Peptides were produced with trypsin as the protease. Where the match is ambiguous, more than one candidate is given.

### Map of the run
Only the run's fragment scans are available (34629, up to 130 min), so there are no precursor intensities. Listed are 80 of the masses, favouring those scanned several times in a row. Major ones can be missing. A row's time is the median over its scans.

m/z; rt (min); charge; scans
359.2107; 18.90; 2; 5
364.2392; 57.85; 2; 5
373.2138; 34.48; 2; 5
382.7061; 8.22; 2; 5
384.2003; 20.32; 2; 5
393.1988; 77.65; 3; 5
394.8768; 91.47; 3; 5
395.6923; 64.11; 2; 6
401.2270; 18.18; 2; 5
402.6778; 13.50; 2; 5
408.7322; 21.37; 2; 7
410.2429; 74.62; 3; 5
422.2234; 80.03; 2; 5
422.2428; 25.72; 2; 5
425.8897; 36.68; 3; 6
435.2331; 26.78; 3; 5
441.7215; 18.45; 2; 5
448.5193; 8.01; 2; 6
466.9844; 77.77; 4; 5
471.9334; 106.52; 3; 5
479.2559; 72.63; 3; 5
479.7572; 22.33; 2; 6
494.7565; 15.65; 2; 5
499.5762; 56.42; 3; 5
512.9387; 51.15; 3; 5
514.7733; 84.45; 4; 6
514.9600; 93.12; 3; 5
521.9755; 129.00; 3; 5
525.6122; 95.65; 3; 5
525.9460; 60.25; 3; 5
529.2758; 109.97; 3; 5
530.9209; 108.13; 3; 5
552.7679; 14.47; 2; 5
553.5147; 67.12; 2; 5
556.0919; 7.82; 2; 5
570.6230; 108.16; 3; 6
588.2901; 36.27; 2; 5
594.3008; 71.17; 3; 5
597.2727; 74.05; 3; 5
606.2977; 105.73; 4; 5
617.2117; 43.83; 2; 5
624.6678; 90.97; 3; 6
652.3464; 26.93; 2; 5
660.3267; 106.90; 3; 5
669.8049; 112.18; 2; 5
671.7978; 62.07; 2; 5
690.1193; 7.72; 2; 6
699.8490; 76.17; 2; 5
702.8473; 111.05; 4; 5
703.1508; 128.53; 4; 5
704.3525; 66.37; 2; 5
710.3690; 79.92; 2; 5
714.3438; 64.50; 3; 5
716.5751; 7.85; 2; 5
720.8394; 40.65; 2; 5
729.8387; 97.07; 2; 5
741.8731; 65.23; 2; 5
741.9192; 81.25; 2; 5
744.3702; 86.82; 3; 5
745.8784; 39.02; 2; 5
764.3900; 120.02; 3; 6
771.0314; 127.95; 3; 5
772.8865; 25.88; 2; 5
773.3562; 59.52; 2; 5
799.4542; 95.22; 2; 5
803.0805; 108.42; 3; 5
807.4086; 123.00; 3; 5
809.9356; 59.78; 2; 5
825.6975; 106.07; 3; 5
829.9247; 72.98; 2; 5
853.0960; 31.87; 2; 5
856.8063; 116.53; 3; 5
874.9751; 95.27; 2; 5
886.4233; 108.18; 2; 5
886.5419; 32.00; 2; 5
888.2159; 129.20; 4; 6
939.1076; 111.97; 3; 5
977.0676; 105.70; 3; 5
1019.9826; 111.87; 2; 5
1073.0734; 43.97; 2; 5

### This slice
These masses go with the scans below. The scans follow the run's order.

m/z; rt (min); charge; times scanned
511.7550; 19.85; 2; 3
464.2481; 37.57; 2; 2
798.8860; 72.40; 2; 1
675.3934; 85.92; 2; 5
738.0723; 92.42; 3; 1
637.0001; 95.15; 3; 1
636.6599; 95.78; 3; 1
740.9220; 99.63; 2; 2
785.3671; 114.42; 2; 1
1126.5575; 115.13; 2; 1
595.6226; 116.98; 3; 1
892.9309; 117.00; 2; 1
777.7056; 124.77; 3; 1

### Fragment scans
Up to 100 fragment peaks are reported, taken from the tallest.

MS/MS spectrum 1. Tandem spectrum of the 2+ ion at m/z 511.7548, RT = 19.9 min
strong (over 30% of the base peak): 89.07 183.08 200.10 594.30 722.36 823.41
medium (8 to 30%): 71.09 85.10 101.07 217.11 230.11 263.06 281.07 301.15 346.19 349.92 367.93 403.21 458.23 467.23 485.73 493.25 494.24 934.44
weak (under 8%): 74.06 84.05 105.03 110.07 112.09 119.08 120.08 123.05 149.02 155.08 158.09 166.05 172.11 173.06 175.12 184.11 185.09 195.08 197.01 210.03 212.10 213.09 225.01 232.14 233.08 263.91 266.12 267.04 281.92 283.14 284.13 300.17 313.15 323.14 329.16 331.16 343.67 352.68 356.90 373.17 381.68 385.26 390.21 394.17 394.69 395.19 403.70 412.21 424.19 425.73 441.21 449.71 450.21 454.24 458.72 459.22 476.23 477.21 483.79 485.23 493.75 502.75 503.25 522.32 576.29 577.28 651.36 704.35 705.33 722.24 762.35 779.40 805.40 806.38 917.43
Suggested sequence: AQTQTFNGR
Confidence in the match: almost certain, 99%
Matched peaks:
- 74.06: imm(T)
- 84.05: imm(Q-17)
- 101.07: imm(Q)
- 112.09: imm(R-17)
- 120.08: imm(F)
- 158.09: y1-17
- 172.11: a2
- 175.12: y1
- 183.08: b2-17
- 200.10: b2
- 212.10: internal QT-18
- 230.11: internal QT
- 232.14: y2
- 283.14: b3-18
- 284.13: b3-17
- 301.15: b3
- 313.15: internal TQT-18
- 329.16: y3-17
- 331.16: internal TQT
- 346.19: y3
- 352.68: y6-18^2+
- 403.21: y7-18^2+
- 412.21: y7^2+
- 467.23: y8-18^2+
- 476.23: y4-17
- 493.25: y4
- 503.25: precursor-17^2+
- 576.29: y5-18
- 577.28: y5-17
- 594.30: y5
- 704.35: y6-18
- 705.33: y6-17
- 722.36: y6
- 805.40: y7-18
- 806.38: y7-17
- 823.41: y7
- 934.44: y8-17

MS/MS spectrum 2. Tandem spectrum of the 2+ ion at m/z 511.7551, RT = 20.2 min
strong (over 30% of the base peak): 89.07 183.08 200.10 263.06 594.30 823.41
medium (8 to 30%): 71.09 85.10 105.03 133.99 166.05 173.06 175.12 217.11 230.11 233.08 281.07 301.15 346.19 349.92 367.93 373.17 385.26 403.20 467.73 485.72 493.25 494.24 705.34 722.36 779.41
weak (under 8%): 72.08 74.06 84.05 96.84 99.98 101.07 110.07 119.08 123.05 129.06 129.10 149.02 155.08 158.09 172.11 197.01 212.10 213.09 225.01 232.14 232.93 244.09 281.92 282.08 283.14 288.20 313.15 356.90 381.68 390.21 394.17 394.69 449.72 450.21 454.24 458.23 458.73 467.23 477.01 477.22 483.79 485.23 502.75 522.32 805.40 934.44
The same precursor as scan 1 and at about the same time. The peaks in common include that scan's b3, y1, y2, y3, y4, y5, y6 and y7.
Suggested sequence: AQTQTFNGR
Confidence in the match: almost certain, 99%
Matched peaks:
- 74.06: imm(T)
- 84.05: imm(Q-17)
- 101.07: imm(Q)
- 158.09: y1-17
- 172.11: a2
- 175.12: y1
- 183.08: b2-17
- 200.10: b2
- 212.10: internal QT-18
- 230.11: internal QT
- 232.14: y2
- 283.14: b3-18
- 301.15: b3
- 346.19: y3
- 403.20: y7-18^2+
- 467.23: y8-18^2+
- 467.73: y8-18^2+ isotope
- 493.25: y4
- 502.75: precursor-18^2+
- 594.30: y5
- 705.34: y6-17
- 722.36: y6
- 805.40: y7-18
- 823.41: y7
- 934.44: y8-17

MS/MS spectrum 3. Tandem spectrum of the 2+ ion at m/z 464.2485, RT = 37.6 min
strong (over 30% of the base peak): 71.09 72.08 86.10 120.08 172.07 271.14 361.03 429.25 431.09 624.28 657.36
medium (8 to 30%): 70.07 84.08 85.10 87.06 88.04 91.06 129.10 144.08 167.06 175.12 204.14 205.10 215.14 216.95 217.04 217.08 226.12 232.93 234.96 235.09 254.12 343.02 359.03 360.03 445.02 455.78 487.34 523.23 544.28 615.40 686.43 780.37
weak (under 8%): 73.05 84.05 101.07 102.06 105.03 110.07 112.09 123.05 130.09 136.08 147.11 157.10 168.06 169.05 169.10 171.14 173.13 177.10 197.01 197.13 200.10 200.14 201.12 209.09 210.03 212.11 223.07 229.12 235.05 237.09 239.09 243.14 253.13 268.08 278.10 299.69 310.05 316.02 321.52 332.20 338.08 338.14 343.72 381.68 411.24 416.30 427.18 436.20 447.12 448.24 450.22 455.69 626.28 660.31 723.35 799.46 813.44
Suggested sequence: NGVLDPQGK
Confidence in the match: almost certain, 99%
Matched peaks:
- 70.07: imm(P)
- 72.08: imm(V)
- 84.05: imm(Q-17)
- 84.08: imm(K-17)
- 86.10: imm(L/I)
- 87.06: a1
- 88.04: imm(D)
- 101.07: imm(Q)
- 129.10: y1-18
- 130.09: y1-17
- 144.08: a2
- 147.11: y1
- 172.07: b2
- 204.14: y2
- 253.13: b3-18
- 254.12: b3-17
- 271.14: b3
- 332.20: y3
- 411.24: y4-18
- 429.25: y4
- 544.28: y5
- 657.36: y6
Probably co-isolated: FGVTSTC(cam)R/2 at m/z 464.22, with y1 175.12, b2 205.10, y3 436.20, y4 523.23, y5 624.28, y6 723.35, y7 780.37

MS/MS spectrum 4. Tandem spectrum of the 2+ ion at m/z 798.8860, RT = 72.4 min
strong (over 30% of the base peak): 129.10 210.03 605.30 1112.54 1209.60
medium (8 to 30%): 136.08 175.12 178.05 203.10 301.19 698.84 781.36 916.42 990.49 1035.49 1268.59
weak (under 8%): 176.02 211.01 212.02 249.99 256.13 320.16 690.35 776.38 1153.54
Suggested sequence: TTANPPVGFATYSDR
Confidence in the match: highly likely, 90%
Matched peaks:
- 136.08: imm(Y)
- 175.12: y1
- 203.10: b2
- 256.13: b3-18
- 605.30: y11^2+
- 916.42: y8
- 1112.54: y10
- 1209.60: y11

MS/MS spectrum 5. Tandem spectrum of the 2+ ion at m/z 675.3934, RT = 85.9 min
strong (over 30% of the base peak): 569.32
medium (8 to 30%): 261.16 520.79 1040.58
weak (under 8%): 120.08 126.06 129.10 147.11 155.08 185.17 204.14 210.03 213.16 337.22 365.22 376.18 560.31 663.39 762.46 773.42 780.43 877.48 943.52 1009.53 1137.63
Suggested sequence: LVPPGIGLQVDGGK
Confidence in the match: almost certain, 99%
Matched peaks:
- 129.10: y1-18
- 147.11: y1
- 155.08: internal PG
- 185.17: a2
- 204.14: y2
- 213.16: b2
- 261.16: y3
- 365.22: internal PPGI
- 376.18: y4
- 520.79: y11^2+
- 560.31: y12-18^2+
- 569.32: y12^2+
- 773.42: y8
- 943.52: y10
- 1040.58: y11
- 1137.63: y12

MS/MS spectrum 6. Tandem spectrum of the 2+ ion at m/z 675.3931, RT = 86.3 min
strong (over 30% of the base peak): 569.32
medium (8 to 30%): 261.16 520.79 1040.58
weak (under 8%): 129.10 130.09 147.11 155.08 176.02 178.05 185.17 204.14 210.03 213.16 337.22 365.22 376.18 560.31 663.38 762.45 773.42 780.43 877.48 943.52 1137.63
Same precursor as scan 5 and at about the same time. Recurring here: that scan's y3, y4, y8, y10, y11, y11^2+, y12 and y12^2+.
Suggested sequence: LVPPGIGLQVDGGK
Confidence in the match: almost certain, 99%
Matched peaks:
- 129.10: y1-18
- 130.09: y1-17
- 147.11: y1
- 155.08: internal PG
- 185.17: a2
- 204.14: y2
- 213.16: b2
- 261.16: y3
- 365.22: internal PPGI
- 376.18: y4
- 520.79: y11^2+
- 560.31: y12-18^2+
- 569.32: y12^2+
- 773.42: y8
- 943.52: y10
- 1040.58: y11
- 1137.63: y12

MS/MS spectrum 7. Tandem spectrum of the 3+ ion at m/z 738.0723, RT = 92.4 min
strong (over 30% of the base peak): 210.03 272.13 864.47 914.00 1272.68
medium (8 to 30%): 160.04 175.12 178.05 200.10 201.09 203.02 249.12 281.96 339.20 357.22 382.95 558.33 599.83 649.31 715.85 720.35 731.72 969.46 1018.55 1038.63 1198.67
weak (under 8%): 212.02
Suggested sequence: EAAIVAQAGKPGAITIATNMAGR selected as M+1
Confidence in the match: highly likely, 90%
Matched peaks:
- 175.12: y1
- 200.10: internal AQ
- 201.09: b2
- 272.13: b3
- 339.20: internal PGAI
- 649.31: y6
- 720.35: y7
- 864.47: y18^2+
- 914.00: y19^2+
- 1272.68: y13

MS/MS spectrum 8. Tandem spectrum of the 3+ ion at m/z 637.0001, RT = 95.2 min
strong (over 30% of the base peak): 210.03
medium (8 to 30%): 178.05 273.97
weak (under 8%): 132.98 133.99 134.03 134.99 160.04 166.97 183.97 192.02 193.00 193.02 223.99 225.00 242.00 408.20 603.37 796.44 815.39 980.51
Suggested sequence: MQRPEIPAGLPADIEDR selected as M+1
Confidence in the match: about even, 40%
Matched peaks:
- 408.20: y7^2+
- 815.39: y7
- 980.51: b9

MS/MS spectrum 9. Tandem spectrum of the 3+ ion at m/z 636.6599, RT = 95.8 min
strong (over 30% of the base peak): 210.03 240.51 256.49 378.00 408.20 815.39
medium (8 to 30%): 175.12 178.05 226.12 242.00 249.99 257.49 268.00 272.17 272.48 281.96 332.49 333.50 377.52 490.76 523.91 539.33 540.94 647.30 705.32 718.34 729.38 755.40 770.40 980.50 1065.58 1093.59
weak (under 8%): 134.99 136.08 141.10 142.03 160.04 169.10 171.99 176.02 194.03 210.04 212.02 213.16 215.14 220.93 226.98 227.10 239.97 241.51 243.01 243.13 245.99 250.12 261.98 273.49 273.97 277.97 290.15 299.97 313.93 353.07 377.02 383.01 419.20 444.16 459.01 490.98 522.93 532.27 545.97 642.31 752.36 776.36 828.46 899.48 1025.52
Suggested sequence: MQRPEIPAGLPADIEDR
Confidence in the match: almost certain, 99%
Matched peaks:
- 175.12: y1
- 226.12: internal PAG
- 290.15: y2
- 408.20: y7^2+
- 419.20: y3
- 490.76: b9^2+
- 532.27: y4
- 642.31: b5
- 647.30: y5
- 718.34: y6
- 755.40: b6
- 815.39: y7
- 980.50: b9
- 1093.59: b10

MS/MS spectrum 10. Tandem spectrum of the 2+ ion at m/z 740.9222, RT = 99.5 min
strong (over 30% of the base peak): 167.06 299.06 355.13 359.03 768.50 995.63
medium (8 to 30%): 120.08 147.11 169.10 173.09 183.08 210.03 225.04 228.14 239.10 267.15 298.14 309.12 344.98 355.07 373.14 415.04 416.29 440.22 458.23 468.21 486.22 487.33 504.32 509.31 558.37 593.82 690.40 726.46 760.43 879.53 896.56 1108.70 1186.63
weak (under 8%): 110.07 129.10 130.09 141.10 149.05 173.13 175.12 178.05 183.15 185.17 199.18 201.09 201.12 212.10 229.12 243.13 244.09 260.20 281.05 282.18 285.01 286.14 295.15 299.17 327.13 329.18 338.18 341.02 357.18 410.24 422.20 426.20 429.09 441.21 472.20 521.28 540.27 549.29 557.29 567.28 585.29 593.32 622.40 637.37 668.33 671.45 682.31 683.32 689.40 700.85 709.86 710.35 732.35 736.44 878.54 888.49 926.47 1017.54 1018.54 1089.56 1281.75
Suggested sequence: EAGDIVQPIAAGVLK
Confidence in the match: almost certain, 99%
Matched peaks:
- 129.10: y1-18
- 130.09: y1-17
- 147.11: y1
- 173.09: a2
- 183.08: b2-18
- 201.09: b2
- 228.14: internal AGV
- 244.09: internal AGD
- 260.20: y2
- 282.18: internal PIA
- 286.14: internal GDI
- 299.17: internal AAGV
- 355.13: b4-18
- 357.18: internal AGDI
- 373.14: b4
- 410.24: internal QPIA
- 416.29: y4
- 458.23: a5
- 468.21: b5-18
- 486.22: b5
- 487.33: y5
- 509.31: internal PIAAGV
- 558.37: y6
- 567.28: b6-18
- 585.29: b6
- 671.45: y7
- 768.50: y8
- 879.53: y9-17
- 896.56: y9
- 995.63: y10
- 1108.70: y11

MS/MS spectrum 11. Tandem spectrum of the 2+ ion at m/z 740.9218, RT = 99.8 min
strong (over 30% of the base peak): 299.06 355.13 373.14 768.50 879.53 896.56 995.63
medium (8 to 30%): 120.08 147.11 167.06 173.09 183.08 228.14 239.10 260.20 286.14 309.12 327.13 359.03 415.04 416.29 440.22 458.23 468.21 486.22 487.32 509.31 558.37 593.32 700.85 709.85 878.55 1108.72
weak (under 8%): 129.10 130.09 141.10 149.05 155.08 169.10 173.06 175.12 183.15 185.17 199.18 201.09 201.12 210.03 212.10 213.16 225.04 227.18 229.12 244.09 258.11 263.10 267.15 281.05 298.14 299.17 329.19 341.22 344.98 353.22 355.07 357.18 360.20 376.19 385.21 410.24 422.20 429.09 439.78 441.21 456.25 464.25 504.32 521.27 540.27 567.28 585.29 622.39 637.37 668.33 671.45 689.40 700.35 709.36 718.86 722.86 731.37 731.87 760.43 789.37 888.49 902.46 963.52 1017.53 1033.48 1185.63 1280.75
Same precursor as scan 10 and at about the same time. Shared peaks include scan 10's y4, y5, y6, y7, y8, y9, y10 and y11.
Suggested sequence: EAGDIVQPIAAGVLK
Confidence in the match: almost certain, 99%
Matched peaks:
- 129.10: y1-18
- 130.09: y1-17
- 147.11: y1
- 173.06: internal GD
- 173.09: a2
- 183.08: b2-18
- 185.17: internal IV-28
- 201.09: b2
- 201.12: internal DI-28
- 213.16: internal IV
- 228.14: internal VQ
- 229.12: internal DI
- 244.09: internal AGD
- 258.11: b3
- 260.20: y2
- 286.14: internal GDI
- 299.17: internal AAGV
- 341.22: internal IVQ
- 353.22: internal PIAA
- 355.13: b4-18
- 357.18: internal AGDI
- 373.14: b4
- 385.21: internal GDIV
- 410.24: internal QPIA
- 416.29: y4
- 456.25: internal DIVQ
- 458.23: a5
- 468.21: b5-18
- 486.22: b5
- 487.32: y5
- 509.31: internal PIAAGV
- 558.37: y6
- 567.28: b6-18
- 585.29: b6
- 671.45: y7
- 768.50: y8
- 879.53: y9-17
- 896.56: y9
- 995.63: y10
- 1108.72: y11

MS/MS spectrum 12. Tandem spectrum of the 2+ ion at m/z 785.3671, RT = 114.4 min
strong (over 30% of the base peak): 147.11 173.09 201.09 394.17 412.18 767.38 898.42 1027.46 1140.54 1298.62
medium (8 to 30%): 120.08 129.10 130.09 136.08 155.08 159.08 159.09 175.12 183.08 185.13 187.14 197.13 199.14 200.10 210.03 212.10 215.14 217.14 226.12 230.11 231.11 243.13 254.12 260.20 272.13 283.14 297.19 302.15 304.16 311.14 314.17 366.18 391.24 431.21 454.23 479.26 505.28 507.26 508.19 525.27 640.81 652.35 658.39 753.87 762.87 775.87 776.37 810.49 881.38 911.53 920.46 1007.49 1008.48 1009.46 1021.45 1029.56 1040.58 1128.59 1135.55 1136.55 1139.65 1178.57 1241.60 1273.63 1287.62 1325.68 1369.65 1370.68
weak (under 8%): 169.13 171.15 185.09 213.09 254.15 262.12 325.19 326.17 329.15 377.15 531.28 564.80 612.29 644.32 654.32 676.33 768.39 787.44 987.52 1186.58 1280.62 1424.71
Suggested sequence: EAAGTLEMDFNMLK
Confidence in the match: almost certain, 99%
Matched peaks:
- 120.08: imm(F)
- 129.10: y1-18
- 130.09: y1-17
- 147.11: y1
- 159.08: internal GT
- 173.09: a2
- 183.08: b2-18
- 187.14: internal TL-28
- 197.13: internal TL-18
- 200.10: internal AAG
- 201.09: b2
- 212.10: internal AGT-18
- 215.14: internal TL
- 230.11: internal AGT
- 243.13: internal LE
- 254.12: b3-18
- 260.20: y2
- 262.12: internal FN
- 272.13: b3
- 311.14: b4-18
- 329.15: b4
- 377.15: internal DFN
- 391.24: y3
- 412.18: b5-18
- 505.28: y4
- 508.19: internal MDFN
- 525.27: b6-18
- 612.29: y10-18^2+
- 640.81: y11-18^2+
- 652.35: y5
- 654.32: b7-18
- 676.33: y12-18^2+
- 767.38: y6
- 776.37: precursor-18^2+
- 898.42: y7
- 1009.46: y8-18
- 1027.46: y8
- 1140.54: y9
- 1241.60: y10
- 1280.62: y11-18
- 1298.62: y11
- 1369.65: y12

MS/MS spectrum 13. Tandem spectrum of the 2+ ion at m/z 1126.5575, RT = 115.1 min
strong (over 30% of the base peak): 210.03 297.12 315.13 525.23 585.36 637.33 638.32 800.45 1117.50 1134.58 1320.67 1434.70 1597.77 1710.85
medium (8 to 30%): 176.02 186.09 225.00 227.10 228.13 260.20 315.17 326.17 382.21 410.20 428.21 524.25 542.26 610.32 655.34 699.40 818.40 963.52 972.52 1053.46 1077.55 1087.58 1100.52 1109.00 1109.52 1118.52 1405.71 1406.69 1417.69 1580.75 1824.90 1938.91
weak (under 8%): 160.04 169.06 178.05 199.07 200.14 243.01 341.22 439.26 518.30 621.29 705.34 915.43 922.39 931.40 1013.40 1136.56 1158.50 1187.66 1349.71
Suggested sequence: EGQLNIYNWGNYTNPEVIK
Confidence in the match: almost certain, 99%
Matched peaks:
- 169.06: b2-18
- 186.09: internal GQ
- 200.14: internal LN-28
- 227.10: internal PE
- 228.13: internal LN
- 260.20: y2
- 297.12: b3-18
- 315.13: b3
- 326.17: internal PEV
- 341.22: internal LNI
- 410.20: b4-18
- 428.21: b4
- 439.26: internal PEVI
- 524.25: b5-18
- 525.23: b5-17
- 542.26: b5
- 585.36: y5
- 637.33: b6-18
- 638.32: b6-17
- 655.34: b6
- 699.40: y6
- 800.45: y7
- 818.40: b7
- 915.43: b8-17
- 963.52: y8
- 1077.55: y9
- 1100.52: b9-18
- 1118.52: b9
- 1134.58: y10
- 1320.67: y11
- 1417.69: y12-17
- 1434.70: y12
- 1580.75: y13-17
- 1597.77: y13
- 1710.85: y14
- 1824.90: y15

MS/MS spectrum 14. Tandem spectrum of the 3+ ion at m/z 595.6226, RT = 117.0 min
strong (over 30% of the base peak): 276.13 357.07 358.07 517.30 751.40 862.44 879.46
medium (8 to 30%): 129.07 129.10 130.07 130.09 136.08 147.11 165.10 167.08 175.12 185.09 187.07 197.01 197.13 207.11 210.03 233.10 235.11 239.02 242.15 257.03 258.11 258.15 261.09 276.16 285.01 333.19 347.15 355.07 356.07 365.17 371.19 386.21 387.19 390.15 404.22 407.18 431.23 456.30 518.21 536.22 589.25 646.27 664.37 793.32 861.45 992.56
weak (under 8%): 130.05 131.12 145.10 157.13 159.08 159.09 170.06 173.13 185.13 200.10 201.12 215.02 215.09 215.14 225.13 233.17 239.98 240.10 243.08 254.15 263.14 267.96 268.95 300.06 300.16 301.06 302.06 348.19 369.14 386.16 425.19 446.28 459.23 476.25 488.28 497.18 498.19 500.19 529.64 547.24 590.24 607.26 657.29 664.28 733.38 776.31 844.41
Suggested sequence: EMFQAGELQSFLQEK
Confidence in the match: almost certain, 99%
Matched peaks:
- 129.07: internal AG
- 129.10: y1-18
- 130.09: y1-17
- 147.11: y1
- 159.08: internal GE-28
- 187.07: internal GE
- 200.10: internal QA
- 207.11: internal SF-28
- 233.10: a2
- 235.11: internal SF
- 240.10: internal QE-18
- 242.15: internal LQ
- 243.08: b2-18
- 258.11: internal QE
- 258.15: y2-18
- 261.09: b2
- 276.16: y2
- 300.16: internal GEL
- 348.19: internal SFL
- 371.19: internal ELQ
- 386.21: y3-18
- 387.19: y3-17
- 390.15: b3-18
- 404.22: y3
- 407.18: internal MFQ
- 431.23: y7-18^2+
- 476.25: internal LQSF
- 517.30: y4
- 518.21: b4-18
- 536.22: b4
- 589.25: b5-18
- 607.26: b5
- 646.27: b6-18
- 664.28: b6
- 664.37: y5
- 751.40: y6
- 793.32: b7
- 861.45: y7-18
- 862.44: y7-17
- 879.46: y7

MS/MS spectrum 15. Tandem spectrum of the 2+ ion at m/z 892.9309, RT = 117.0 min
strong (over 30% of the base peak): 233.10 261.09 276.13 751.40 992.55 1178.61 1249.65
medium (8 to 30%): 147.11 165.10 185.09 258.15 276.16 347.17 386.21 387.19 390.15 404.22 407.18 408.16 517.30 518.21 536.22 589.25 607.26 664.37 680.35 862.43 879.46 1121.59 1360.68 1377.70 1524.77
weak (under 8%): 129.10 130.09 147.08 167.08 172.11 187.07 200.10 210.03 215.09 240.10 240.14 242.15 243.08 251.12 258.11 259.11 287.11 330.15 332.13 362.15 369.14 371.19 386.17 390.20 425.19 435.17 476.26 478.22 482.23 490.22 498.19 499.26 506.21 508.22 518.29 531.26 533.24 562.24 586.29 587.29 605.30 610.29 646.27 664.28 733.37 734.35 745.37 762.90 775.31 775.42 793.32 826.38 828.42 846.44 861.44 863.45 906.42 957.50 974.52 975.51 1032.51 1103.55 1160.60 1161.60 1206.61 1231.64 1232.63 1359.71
The same neutral mass as scan 14, in a different charge state and at about the same time. Recurring here: scan 14's b7, y1, y2, y3, y4, y5, y6 and y7.
Suggested sequence: EMFQAGELQSFLQEK
Confidence in the match: almost certain, 99%
Matched peaks:
- 129.10: y1-18
- 130.09: y1-17
- 147.11: y1
- 172.11: internal QA-28
- 187.07: internal GE
- 200.10: internal QA
- 233.10: a2
- 240.10: internal QE-18
- 242.15: internal LQ
- 243.08: b2-18
- 258.11: internal QE
- 258.15: y2-18
- 261.09: b2
- 276.13: internal FQ
- 276.16: y2
- 347.17: internal FQA
- 371.19: internal ELQ
- 386.17: internal QAGE
- 386.21: y3-18
- 387.19: y3-17
- 390.15: b3-18
- 404.22: y3
- 407.18: internal MFQ
- 408.16: b3
- 508.22: a4
- 517.30: y4
- 518.21: b4-18
- 536.22: b4
- 589.25: b5-18
- 607.26: b5
- 646.27: b6-18
- 664.28: b6
- 664.37: y5
- 680.35: y12-18^2+
- 751.40: y6
- 762.90: y13^2+
- 775.31: b7-18
- 793.32: b7
- 861.44: y7-18
- 862.43: y7-17
- 879.46: y7
- 975.51: y8-17
- 992.55: y8
- 1121.59: y9
- 1160.60: y10-18
- 1178.61: y10
- 1231.64: y11-18
- 1232.63: y11-17
- 1249.65: y11
- 1360.68: y12-17
- 1377.70: y12
- 1524.77: y13

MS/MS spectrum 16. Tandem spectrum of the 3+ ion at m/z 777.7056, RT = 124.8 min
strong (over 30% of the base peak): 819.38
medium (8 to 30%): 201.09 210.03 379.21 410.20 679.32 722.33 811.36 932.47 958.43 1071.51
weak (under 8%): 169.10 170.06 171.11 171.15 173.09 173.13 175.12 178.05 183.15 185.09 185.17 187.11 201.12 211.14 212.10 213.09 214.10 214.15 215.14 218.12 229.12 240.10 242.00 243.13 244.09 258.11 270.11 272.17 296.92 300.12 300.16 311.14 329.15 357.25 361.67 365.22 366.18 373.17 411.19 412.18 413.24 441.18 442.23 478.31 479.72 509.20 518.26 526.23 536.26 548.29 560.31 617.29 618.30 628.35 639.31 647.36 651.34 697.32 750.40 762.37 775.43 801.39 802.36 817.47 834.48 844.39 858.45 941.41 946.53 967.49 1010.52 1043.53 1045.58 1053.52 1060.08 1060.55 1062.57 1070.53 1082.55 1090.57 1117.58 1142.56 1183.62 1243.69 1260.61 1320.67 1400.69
Suggested sequence: NPDAQLGDFIAEQLPPMDFGR
Confidence in the match: almost certain, 99%
Matched peaks:
- 171.11: internal LG
- 173.09: internal AE-28
- 175.12: y1
- 183.15: internal LP-28
- 185.09: internal PD-28
- 201.09: internal AE
- 211.14: internal LP
- 212.10: b2
- 213.09: internal PD
- 240.10: internal EQ-18
- 258.11: internal EQ
- 311.14: internal AEQ-18
- 329.15: internal AEQ
- 361.67: y6^2+
- 379.21: y3
- 410.20: y7^2+
- 412.18: internal PDAQ
- 441.18: internal PPMD
- 442.23: internal IAEQ
- 509.20: b5-17
- 526.23: b5
- 639.31: b6
- 722.33: y6
- 802.36: y7-17
- 811.36: b8
- 819.38: y7
- 932.47: y8
- 941.41: b9-17
- 958.43: b9
- 1071.51: b10
- 1142.56: b11
- 1260.61: y11

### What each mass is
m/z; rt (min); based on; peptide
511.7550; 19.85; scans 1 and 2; AQTQTFNGR
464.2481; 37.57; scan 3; NGVLDPQGK
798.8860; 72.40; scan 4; TTANPPVGFATYSDR
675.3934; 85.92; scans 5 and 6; LVPPGIGLQVDGGK
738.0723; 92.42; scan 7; EAAIVAQAGKPGAITIATNMAGR selected as M+1
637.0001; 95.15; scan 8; MQRPEIPAGLPADIEDR selected as M+1 (only a guess)
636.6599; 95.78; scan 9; MQRPEIPAGLPADIEDR
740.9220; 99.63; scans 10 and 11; EAGDIVQPIAAGVLK
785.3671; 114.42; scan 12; EAAGTLEMDFNMLK
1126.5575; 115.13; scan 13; EGQLNIYNWGNYTNPEVIK
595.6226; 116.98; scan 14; EMFQAGELQSFLQEK
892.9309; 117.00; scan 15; EMFQAGELQSFLQEK
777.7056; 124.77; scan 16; NPDAQLGDFIAEQLPPMDFGR